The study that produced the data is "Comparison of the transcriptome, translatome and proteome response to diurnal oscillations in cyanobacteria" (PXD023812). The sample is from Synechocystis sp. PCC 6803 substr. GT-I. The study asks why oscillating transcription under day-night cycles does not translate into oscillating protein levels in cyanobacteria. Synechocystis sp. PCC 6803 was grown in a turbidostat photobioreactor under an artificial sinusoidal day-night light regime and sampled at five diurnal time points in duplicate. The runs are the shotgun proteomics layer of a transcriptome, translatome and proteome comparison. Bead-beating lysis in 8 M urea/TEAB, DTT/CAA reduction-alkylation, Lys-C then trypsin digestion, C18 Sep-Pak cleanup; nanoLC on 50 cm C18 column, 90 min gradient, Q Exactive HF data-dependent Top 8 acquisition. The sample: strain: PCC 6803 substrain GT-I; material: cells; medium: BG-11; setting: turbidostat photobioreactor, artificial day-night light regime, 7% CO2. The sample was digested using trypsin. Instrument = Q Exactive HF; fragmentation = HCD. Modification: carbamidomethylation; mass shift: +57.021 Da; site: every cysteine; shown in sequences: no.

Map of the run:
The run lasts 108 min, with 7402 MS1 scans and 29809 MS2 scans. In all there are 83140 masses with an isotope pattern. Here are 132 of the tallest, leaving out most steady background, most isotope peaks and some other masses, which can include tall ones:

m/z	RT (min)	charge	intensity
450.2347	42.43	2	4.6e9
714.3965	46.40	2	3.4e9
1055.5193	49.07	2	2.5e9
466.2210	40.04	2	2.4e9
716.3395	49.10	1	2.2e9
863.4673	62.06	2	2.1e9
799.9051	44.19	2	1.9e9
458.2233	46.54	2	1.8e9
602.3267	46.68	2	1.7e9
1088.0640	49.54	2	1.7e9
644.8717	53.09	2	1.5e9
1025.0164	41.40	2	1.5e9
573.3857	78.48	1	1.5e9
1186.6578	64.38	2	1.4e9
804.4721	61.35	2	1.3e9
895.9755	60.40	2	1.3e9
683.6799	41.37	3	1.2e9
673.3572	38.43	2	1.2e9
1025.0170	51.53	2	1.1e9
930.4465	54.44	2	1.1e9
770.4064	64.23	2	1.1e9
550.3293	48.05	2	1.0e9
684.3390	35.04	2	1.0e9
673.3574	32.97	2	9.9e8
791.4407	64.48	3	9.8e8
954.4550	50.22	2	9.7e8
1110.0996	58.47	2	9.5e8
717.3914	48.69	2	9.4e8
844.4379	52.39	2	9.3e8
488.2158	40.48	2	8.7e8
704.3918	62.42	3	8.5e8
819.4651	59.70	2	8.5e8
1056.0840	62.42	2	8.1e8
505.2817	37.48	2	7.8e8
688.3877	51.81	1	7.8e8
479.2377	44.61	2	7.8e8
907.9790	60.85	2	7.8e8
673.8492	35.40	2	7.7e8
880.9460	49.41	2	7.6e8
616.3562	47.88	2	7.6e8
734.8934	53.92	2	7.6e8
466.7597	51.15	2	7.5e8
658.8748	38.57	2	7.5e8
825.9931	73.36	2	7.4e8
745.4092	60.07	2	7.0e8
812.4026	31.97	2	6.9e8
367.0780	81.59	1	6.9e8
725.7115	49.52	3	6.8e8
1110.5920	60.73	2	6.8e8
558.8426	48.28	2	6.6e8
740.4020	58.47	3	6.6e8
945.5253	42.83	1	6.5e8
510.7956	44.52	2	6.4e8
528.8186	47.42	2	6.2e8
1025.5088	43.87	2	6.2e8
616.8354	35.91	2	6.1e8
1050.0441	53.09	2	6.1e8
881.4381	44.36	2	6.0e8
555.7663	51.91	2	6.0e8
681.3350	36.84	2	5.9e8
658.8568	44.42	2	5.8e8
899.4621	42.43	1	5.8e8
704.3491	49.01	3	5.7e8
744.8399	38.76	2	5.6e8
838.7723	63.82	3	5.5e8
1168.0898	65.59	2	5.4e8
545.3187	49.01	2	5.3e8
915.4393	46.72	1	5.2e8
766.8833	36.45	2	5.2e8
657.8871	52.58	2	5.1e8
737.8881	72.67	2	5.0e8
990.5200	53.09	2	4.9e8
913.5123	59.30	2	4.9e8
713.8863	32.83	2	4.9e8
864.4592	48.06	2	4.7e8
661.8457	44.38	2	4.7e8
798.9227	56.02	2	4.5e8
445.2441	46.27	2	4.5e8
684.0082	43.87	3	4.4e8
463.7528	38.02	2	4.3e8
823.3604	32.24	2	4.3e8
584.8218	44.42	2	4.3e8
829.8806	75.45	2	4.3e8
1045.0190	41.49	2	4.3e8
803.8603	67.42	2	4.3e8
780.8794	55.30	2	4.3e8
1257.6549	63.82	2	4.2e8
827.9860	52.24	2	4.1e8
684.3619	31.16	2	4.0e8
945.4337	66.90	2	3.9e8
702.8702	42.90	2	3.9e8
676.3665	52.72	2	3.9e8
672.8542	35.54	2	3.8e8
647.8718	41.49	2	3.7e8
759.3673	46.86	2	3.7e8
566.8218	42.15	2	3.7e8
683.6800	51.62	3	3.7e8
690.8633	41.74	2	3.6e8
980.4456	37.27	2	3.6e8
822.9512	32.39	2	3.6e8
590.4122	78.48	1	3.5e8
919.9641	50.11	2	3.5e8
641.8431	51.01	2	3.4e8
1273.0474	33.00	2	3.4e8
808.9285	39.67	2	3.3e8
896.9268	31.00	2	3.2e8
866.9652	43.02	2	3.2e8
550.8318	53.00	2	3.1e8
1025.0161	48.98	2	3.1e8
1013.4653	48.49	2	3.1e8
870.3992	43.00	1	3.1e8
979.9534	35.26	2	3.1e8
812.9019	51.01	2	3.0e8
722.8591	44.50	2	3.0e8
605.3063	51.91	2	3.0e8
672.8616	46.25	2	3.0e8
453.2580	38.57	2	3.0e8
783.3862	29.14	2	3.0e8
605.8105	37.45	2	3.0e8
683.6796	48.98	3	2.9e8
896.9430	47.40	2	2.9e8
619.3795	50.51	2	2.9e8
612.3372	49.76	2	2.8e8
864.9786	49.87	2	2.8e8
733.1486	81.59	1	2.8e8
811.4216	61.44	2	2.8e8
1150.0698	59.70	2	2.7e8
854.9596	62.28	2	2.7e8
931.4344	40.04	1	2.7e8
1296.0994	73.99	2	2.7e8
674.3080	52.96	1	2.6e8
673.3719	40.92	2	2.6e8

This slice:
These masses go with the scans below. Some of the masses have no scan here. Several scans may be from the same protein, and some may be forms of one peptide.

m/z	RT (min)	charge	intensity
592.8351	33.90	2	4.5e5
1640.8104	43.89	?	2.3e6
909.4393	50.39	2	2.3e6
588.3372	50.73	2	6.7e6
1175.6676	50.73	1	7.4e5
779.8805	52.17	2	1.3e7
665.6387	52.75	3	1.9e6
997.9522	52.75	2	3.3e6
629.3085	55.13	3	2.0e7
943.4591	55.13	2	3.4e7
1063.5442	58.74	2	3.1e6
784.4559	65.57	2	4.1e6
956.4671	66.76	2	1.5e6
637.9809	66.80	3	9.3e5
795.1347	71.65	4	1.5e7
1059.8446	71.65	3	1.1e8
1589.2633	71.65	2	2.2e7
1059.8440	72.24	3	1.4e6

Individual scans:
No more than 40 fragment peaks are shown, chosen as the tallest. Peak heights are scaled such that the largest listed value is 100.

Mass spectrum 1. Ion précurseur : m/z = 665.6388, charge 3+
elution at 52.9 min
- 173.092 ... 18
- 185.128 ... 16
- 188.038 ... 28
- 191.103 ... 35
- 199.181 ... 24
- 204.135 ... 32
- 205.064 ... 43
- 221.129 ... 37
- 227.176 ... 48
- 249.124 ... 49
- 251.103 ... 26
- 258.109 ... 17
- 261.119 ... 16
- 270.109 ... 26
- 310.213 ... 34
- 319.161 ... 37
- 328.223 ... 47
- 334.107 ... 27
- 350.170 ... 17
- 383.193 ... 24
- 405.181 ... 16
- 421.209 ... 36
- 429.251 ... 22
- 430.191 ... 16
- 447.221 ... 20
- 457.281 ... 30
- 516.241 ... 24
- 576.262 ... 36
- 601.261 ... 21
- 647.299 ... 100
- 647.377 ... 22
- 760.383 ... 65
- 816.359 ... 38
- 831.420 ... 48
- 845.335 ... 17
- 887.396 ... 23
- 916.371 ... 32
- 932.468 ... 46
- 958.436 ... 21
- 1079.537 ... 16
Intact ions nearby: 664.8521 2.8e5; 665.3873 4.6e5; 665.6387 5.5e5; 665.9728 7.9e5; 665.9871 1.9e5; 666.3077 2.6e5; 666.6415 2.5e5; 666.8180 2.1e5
Sequences that fit:
* GM(ox)EPGIDEAFTALAEQN(deam)GK, 0.99
From: Ferredoxin--NADP reductase (petH, Q55318)
Peak labels: y2+ = 204.135 | y3+ = 319.161 | y4+ = 447.221 | y5+ = 576.262 | y6+ = 647.299 | y7+ = 760.383 | y8+ = 831.420 | y9+ = 932.468 | y10+ = 1079.537 | b2+ = 205.064 | b3+ = 334.107 | b6+ = 601.261 | b8+ = 845.335 | b9+ = 916.371 | y4-NH3+ = 430.191 | b3-CH4SO+ = 270.109 | TA internal = 173.092 | AL internal = 185.128 | FT-CO internal = 221.129 | FT internal = 249.124 | EQ internal = 258.109 | PGID internal = 383.193

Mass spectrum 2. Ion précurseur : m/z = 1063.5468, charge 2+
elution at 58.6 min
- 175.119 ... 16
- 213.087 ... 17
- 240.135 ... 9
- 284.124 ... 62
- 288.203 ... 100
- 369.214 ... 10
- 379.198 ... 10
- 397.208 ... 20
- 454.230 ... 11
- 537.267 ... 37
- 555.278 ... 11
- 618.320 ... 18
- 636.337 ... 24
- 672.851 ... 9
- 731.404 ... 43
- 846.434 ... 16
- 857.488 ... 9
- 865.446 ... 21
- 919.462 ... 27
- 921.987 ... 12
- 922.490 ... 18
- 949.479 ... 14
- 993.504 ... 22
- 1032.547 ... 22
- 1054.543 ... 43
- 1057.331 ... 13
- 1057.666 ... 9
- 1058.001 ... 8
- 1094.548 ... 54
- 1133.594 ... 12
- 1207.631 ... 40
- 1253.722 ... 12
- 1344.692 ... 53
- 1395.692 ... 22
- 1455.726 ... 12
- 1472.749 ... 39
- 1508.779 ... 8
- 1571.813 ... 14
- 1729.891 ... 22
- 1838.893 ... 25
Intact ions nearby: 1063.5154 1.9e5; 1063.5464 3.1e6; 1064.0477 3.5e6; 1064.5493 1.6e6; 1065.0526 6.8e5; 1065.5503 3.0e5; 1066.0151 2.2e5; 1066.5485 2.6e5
Sequences that fit:
* (+26)-EGAIGTVQHLTFDLSAGDLR, 0.85
* other, 0.15
From: Ferredoxin--NADP reductase (petH, Q55318)
Peak labels: y1+ = 175.119 | y2+ = 288.203 | y6+ = 618.320 | y7+ = 731.404 | y8+ = 846.434 | y9+ = 993.504 | y10+ = 1094.548 | y11+ = 1207.631 | y12+ = 1344.692 | y12++ = 672.851 | y13+ = 1472.749 | y14+ = 1571.813 | y16+ = 1729.891 | y16++ = 865.446 | y17++ = 921.987 | b2+ = 213.087 | b3+ = 284.124 | b4+ = 397.208 | b5+ = 454.230 | b6+ = 555.278 | b9+ = 919.462 | b10+ = 1032.547 | b11+ = 1133.594 | b13+ = 1395.692 | b14+ = 1508.779 | b18+ = 1838.893 | y13-NH3+ = 1455.726 | b4-H2O+ = 379.198 | b6-H2O+ = 537.267 | b7-H2O+ = 636.337 | a4+ = 369.214 | precursor-H2O++ = 1054.543 | y17++ isotope = 922.490

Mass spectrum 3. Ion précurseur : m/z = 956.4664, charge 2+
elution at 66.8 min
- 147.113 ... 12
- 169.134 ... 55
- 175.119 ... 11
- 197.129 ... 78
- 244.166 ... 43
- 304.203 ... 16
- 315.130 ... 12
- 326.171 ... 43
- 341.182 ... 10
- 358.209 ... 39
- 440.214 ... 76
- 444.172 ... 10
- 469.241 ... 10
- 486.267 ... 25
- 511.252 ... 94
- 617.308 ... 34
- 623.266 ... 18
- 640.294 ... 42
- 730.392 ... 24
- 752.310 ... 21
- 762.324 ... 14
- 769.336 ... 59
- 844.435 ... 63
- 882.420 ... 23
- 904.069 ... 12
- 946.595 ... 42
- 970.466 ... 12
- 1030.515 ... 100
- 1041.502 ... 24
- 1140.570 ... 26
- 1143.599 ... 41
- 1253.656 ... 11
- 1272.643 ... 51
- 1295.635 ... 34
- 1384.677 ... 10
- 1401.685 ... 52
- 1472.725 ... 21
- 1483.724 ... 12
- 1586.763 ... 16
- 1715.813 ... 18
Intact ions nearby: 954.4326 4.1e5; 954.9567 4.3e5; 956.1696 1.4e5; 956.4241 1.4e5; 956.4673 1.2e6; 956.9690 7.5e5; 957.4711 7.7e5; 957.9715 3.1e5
Sequences that fit:
* (+26)-VAENAEELWNLMQNPK, 0.85
* other, 0.15
From: Ferredoxin--NADP reductase (petH, Q55318)
Peak labels: y1+ = 147.113 | y2+ = 244.166 | y3+ = 358.209 | y4+ = 486.267 | y5+ = 617.308 | y6+ = 730.392 | y7+ = 844.435 | y8+ = 1030.515 | y9+ = 1143.599 | y10+ = 1272.643 | y11+ = 1401.685 | y12+ = 1472.725 | y13+ = 1586.763 | y14+ = 1715.813 | b2+ = 197.129 | b3+ = 326.171 | b4+ = 440.214 | b5+ = 511.252 | b6+ = 640.294 | b7+ = 769.336 | b8+ = 882.420 | b11+ = 1295.635 | y3-NH3+ = 341.182 | y4-NH3+ = 469.241 | b6-NH3+ = 623.266 | b7-NH3+ = 752.310 | a2+ = 169.134 | AEN internal = 315.130 | ENAE internal = 444.172

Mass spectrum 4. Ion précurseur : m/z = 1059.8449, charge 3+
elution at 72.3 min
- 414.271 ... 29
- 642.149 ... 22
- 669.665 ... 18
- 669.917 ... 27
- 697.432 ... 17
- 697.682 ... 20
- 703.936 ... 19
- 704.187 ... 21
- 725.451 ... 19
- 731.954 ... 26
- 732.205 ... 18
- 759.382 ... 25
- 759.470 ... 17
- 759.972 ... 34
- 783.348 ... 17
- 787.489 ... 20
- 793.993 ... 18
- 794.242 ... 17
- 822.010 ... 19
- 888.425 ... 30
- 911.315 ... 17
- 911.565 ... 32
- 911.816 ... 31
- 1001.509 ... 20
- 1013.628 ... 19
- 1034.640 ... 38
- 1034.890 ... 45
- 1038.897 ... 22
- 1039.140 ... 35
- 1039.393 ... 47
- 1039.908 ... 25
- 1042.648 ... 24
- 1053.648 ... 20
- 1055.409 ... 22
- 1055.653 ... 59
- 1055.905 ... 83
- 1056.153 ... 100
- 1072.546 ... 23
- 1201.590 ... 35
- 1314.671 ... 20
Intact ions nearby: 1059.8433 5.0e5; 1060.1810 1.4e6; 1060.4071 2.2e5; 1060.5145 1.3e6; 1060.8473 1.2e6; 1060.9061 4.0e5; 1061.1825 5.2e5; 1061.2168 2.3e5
Sequences that fit:
* FTSGQATIDCEAANVGQLIEALEANCPGIK, 0.60
* other, 0.40
From: Putative sulfur carrier protein slr0821 (slr0821, P74060), if the peptide is right
Peak labels: y4+ = 414.271 | y7+ = 759.382 | y8+ = 888.425 | y9+ = 1001.509 | y10+ = 1072.546 | y11+ = 1201.590 | y12+ = 1314.671

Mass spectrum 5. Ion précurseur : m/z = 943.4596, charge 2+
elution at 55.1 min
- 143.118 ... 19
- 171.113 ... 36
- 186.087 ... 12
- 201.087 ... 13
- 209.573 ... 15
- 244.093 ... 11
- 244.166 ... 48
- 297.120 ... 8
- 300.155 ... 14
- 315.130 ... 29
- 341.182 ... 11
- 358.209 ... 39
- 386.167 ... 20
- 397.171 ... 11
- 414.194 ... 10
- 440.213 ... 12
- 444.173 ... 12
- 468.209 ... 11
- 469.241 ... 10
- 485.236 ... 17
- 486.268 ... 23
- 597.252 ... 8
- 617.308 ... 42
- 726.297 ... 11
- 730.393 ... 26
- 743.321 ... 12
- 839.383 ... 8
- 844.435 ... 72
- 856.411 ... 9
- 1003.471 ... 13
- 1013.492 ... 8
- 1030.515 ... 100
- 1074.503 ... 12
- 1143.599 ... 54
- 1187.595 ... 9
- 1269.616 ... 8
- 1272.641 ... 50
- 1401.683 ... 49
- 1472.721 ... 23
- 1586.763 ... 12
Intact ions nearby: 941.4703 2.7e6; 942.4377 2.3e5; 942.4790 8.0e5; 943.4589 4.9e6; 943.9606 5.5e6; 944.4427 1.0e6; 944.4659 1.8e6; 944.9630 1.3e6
Against scan 3, the neutral mass is about 26.01 Da lighter. Shared peaks include that scan's y6+, y7+, y8+, y9+, y10+, y11+, y12+ and y13+. Shifted by that mass: that scan's b2+ to 171.113, b3+ to 300.155, b4+ to 414.194, b5+ to 485.236, b7+ to 743.321.
Sequences that fit:
* VAENAEELWNLMQNPK, 0.99
From: Ferredoxin--NADP reductase (petH, Q55318)
Peak labels: y2+ = 244.166 | y3+ = 358.209 | y4+ = 486.268 | y5+ = 617.308 | y6+ = 730.393 | y7+ = 844.435 | y8+ = 1030.515 | y9+ = 1143.599 | y10+ = 1272.641 | y11+ = 1401.683 | y12+ = 1472.721 | y13+ = 1586.763 | b2+ = 171.113 | b3+ = 300.155 | b4+ = 414.194 | b5+ = 485.236 | b7+ = 743.321 | b8+ = 856.411 | b11+ = 1269.616 | y3-NH3+ = 341.182 | y4-NH3+ = 469.241 | y8-NH3+ = 1013.492 | b4-NH3+ = 397.171 | b5-NH3+ = 468.209 | b6-NH3+ = 597.252 | b7-NH3+ = 726.297 | b8-NH3+ = 839.383 | a2+ = 143.118 | NA internal = 186.087 | AE internal = 201.087 | EN internal = 244.093 | AEN-H2O internal = 297.120 | AEN internal = 315.130 | AENA internal = 386.167 | ENAE internal = 444.173

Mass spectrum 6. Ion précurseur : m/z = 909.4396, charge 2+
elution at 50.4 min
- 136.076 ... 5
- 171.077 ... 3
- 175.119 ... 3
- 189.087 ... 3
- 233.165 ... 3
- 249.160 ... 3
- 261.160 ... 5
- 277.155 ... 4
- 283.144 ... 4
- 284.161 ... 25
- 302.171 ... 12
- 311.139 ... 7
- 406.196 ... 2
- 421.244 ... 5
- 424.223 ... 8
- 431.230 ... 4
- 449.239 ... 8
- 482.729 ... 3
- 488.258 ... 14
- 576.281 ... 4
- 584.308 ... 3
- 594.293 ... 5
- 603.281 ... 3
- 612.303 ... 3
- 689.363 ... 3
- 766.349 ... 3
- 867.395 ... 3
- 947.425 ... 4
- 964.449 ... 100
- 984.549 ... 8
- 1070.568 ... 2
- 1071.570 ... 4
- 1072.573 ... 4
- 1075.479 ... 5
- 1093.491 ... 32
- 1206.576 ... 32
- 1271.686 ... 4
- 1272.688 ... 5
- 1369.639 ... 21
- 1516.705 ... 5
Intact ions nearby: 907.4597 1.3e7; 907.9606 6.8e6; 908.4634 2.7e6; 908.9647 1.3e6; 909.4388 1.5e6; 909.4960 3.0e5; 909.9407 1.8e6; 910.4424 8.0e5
Sequences that fit:
* STLFYLEPTYDANQR, 0.99
From: Amidase enhancer (lytB, Q55763)
Peak labels: y1+ = 175.119 | y4+ = 488.258 | y5+ = 603.281 | y6+ = 766.349 | y7+ = 867.395 | y8+ = 964.449 | y8++ = 482.729 | y9+ = 1093.491 | y10+ = 1206.576 | y11+ = 1369.639 | y12+ = 1516.705 | b2+ = 189.087 | b3+ = 302.171 | b4+ = 449.239 | b5+ = 612.303 | y8-NH3+ = 947.425 | y9-H2O+ = 1075.479 | b2-H2O+ = 171.077 | b3-H2O+ = 284.161 | b4-H2O+ = 431.230 | b5-H2O+ = 594.293 | a4+ = 421.244 | a5+ = 584.308 | LF-CO internal = 233.165 | YL-CO internal = 249.160 | LF internal = 261.160 | YL internal = 277.155 | FY-CO internal = 283.144 | FY internal = 311.139 | YLE internal = 406.196 | LFY internal = 424.223 | Imm-Y = 136.076

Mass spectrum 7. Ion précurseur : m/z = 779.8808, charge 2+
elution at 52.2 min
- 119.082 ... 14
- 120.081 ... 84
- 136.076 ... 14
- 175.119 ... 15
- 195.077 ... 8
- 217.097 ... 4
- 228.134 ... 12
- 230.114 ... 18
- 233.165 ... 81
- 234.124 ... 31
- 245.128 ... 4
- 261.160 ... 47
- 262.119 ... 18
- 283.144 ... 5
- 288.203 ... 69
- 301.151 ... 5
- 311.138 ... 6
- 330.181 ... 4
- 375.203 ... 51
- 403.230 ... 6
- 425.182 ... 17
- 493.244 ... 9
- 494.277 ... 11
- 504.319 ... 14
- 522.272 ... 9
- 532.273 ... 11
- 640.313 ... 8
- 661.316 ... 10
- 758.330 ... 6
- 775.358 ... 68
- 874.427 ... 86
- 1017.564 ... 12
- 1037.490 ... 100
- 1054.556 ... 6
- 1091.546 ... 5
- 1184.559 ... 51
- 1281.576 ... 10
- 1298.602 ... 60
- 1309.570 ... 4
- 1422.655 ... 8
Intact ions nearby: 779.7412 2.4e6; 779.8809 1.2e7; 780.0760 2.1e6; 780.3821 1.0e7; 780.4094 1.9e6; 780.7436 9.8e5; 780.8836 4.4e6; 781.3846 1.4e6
Sequences that fit:
* FLNFYVNEEDIR, 0.99
From: Putative sulfur carrier protein slr0821 (slr0821, P74060)
Peak labels: y1+ = 175.119 | y2+ = 288.203 | y3+ = 403.230 | y4+ = 532.273 | y5+ = 661.316 | y6+ = 775.358 | y7+ = 874.427 | y8+ = 1037.490 | y9+ = 1184.559 | y10+ = 1298.602 | b2+ = 261.160 | b3+ = 375.203 | b4+ = 522.272 | y6-NH3+ = 758.330 | y10-NH3+ = 1281.576 | a2+ = 233.165 | a4+ = 494.277 | LN internal = 228.134 | NF-CO internal = 234.124 | NF internal = 262.119 | FY-CO internal = 283.144 | FY internal = 311.138 | NFY internal = 425.182 | Imm-F = 120.081 | Imm-Y = 136.076

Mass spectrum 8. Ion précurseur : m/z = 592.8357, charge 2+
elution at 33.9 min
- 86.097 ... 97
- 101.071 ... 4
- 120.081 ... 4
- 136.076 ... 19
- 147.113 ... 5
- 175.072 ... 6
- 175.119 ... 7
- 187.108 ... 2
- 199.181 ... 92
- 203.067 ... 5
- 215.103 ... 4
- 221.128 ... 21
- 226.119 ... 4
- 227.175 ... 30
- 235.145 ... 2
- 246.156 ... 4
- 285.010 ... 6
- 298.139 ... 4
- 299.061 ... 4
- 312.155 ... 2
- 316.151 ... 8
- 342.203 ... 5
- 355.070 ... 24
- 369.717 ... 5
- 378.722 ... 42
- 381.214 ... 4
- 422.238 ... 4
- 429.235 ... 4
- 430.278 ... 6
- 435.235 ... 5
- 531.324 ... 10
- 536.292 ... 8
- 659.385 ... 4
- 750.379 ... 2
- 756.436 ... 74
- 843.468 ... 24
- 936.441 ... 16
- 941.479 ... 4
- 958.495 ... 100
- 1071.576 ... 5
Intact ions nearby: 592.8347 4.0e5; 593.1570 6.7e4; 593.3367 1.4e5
Sequences that fit:
* LLN(deam)SPQTAIAR, 0.99
From: Slr1571 protein (slr1571, P74604)
Peak labels: y1+ = 175.119 | y2+ = 246.156 | y4+ = 430.278 | y5+ = 531.324 | y6+ = 659.385 | y7+ = 756.436 | y7++ = 378.722 | y8+ = 843.468 | y8++ = 422.238 | y9+ = 958.495 | y10+ = 1071.576 | y10++ = 536.292 | b2+ = 227.175 | b3+ = 342.203 | b4+ = 429.235 | y7-H2O++ = 369.717 | a2+ = 199.181 | N(deam)S-CO internal = 175.072 | N(deam)S internal = 203.067 | PQ internal = 226.119 | LN(deam)S-H2O internal = 298.139 | LN(deam)S internal = 316.151 | Imm-L/I = 86.097 | Imm-Q = 101.071

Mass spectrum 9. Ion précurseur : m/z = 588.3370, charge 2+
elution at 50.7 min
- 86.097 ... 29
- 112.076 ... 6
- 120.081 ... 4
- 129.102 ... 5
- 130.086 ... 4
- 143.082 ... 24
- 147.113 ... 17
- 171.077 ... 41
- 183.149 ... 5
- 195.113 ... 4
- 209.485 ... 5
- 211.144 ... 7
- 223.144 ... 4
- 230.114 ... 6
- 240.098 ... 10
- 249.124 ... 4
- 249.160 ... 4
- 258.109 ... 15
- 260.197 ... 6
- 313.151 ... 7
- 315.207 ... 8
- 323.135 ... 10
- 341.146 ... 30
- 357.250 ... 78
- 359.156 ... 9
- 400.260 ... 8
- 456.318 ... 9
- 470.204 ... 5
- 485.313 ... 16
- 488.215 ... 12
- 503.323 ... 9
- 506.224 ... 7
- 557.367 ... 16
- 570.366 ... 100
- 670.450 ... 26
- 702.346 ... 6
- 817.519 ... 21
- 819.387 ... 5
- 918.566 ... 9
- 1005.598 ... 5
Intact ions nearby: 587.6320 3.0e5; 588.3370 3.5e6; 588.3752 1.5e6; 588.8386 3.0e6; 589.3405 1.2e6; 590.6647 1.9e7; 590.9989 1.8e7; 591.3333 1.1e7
Sequences that fit:
* (+26)-SGSTFITVPLK, 0.85
* other, 0.15
From: Ferredoxin--NADP reductase (petH, Q55318)
Peak labels: y1+ = 147.113 | y2+ = 260.197 | y3+ = 357.250 | y4+ = 456.318 | y5+ = 557.367 | y6+ = 670.450 | y7+ = 817.519 | y8+ = 918.566 | y9+ = 1005.598 | b2+ = 171.077 | b3+ = 258.109 | b4+ = 359.156 | b5+ = 506.224 | y1-H2O+ = 129.102 | y1-NH3+ = 130.086 | y7-H2O++ = 400.260 | b3-H2O+ = 240.098 | b4-H2O+ = 341.146 | b5-H2O+ = 488.215 | b7-H2O+ = 702.346 | a2+ = 143.082 | a3+ = 230.114 | PL-CO internal = 183.149 | PL internal = 211.144 | TF internal = 249.124 | Imm-L/I = 86.097 | Imm-F = 120.081

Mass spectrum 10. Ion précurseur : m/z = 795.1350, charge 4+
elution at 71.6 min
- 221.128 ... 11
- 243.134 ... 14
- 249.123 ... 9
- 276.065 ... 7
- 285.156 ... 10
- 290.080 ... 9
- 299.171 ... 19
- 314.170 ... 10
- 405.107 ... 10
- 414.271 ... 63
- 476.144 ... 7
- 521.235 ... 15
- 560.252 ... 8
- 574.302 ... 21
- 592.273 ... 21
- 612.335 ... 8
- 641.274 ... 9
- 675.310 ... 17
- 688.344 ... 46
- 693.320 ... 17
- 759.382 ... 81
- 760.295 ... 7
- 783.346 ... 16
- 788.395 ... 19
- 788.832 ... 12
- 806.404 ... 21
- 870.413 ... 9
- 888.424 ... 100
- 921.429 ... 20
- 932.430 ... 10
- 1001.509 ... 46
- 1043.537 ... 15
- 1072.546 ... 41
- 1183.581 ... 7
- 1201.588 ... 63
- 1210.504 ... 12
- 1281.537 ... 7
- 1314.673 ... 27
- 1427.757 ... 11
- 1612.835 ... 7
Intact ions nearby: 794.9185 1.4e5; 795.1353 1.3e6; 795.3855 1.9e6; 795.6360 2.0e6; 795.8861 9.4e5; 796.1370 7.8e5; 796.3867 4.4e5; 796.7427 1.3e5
Sequences that fit:
* FTSGQATIDCEAANVGQLIEALEANCPGIK, 0.99
From: Putative sulfur carrier protein slr0821 (slr0821, P74060)
Peak labels: y4+ = 414.271 | y5+ = 574.302 | y6+ = 688.344 | y7+ = 759.382 | y8+ = 888.424 | y9+ = 1001.509 | y10+ = 1072.546 | y11+ = 1201.588 | y12+ = 1314.673 | y13+ = 1427.757 | y15+ = 1612.835 | b2+ = 249.123 | b5+ = 521.235 | b6+ = 592.273 | b7+ = 693.320 | b8+ = 806.404 | b9+ = 921.429 | b11+ = 1210.504 | b12+ = 1281.537 | y8-H2O+ = 870.413 | y11-H2O+ = 1183.581 | b7-H2O+ = 675.310 | b8-H2O+ = 788.395 | a2+ = 221.128 | IE internal = 243.134 | DC internal = 276.065 | ANV internal = 285.156 | CE internal = 290.080 | GQL internal = 299.171 | IEA internal = 314.170 | DCE internal = 405.107 | DCEA internal = 476.144

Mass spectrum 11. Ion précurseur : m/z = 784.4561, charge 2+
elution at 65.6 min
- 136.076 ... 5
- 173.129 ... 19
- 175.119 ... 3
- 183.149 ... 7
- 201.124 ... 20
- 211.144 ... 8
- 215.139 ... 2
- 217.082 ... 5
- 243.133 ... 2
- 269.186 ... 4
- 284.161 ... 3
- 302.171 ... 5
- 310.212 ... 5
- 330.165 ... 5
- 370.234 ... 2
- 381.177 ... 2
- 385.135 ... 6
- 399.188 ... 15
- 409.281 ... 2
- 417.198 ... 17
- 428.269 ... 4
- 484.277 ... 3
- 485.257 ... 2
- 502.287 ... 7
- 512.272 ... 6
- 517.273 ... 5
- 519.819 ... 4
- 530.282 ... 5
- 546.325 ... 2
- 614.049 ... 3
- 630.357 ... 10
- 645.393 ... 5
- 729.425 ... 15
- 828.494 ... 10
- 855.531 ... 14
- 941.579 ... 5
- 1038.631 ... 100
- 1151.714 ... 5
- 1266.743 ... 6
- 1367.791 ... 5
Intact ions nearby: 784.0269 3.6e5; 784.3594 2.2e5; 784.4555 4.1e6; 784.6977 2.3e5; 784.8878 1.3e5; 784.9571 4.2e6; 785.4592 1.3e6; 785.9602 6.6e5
Sequences that fit:
* SLTDLPLVVLVNER, 0.99
From: Carboxyl-terminal-processing protease (ctpB, P75023)
Peak labels: y1+ = 175.119 | y4+ = 517.273 | y5+ = 630.357 | y6+ = 729.425 | y7+ = 828.494 | y8+ = 941.579 | y9+ = 1038.631 | y9++ = 519.819 | y10+ = 1151.714 | y11+ = 1266.743 | y12+ = 1367.791 | b2+ = 201.124 | b3+ = 302.171 | b4+ = 417.198 | b5+ = 530.282 | b3-H2O+ = 284.161 | b4-H2O+ = 399.188 | b5-H2O+ = 512.272 | a2+ = 173.129 | a5+ = 502.287 | LP-CO internal = 183.149 | LP internal = 211.144 | LT internal = 215.139 | TD internal = 217.082 | PLV internal = 310.212 | LTD internal = 330.165 | PLVV internal = 409.281

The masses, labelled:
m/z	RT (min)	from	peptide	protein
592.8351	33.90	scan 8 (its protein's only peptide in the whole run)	LLN(deam)SPQTAIAR	Slr1571 protein (P74604) (rests on one peptide)
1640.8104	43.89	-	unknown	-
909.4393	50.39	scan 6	STLFYLEPTYDANQR	lytB
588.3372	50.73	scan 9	(+26)-SGSTFITVPLK	petH
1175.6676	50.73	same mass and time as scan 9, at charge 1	(+26)-SGSTFITVPLK	petH
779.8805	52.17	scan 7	FLNFYVNEEDIR	slr0821
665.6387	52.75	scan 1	GM(ox)EPGIDEAFTALAEQN(deam)GK	petH
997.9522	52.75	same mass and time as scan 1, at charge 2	GM(ox)EPGIDEAFTALAEQN(deam)GK	petH
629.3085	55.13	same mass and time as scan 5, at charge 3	VAENAEELWNLMQNPK	petH
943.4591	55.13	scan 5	VAENAEELWNLMQNPK	petH
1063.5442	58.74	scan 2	(+26)-EGAIGTVQHLTFDLSAGDLR	petH
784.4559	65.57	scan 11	SLTDLPLVVLVNER	ctpB
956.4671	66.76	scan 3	(+26)-VAENAEELWNLMQNPK	petH
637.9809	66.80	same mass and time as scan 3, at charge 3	(+26)-VAENAEELWNLMQNPK	petH
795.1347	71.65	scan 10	FTSGQATIDCEAANVGQLIEALEANCPGIK	slr0821
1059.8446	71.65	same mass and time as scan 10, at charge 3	FTSGQATIDCEAANVGQLIEALEANCPGIK	slr0821
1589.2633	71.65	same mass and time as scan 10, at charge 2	FTSGQATIDCEAANVGQLIEALEANCPGIK	slr0821
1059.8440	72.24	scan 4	FTSGQATIDCEAANVGQLIEALEANCPGIK (uncertain)	slr0821, if the peptide is right

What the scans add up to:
- Scans 1, 2, 3, 5 and 9: 4 peptides of Ferredoxin--NADP reductase (petH, Q55318). These scans cover residues 44-54, 149-168, 350-365 and 375-393 of its 413 residues.
- Scans 7 and 10: 2 peptides of Putative sulfur carrier protein slr0821 (slr0821, P74060). These scans cover residues 32-61 and 74-85 of its 109 residues. Scan 4 may belong here too.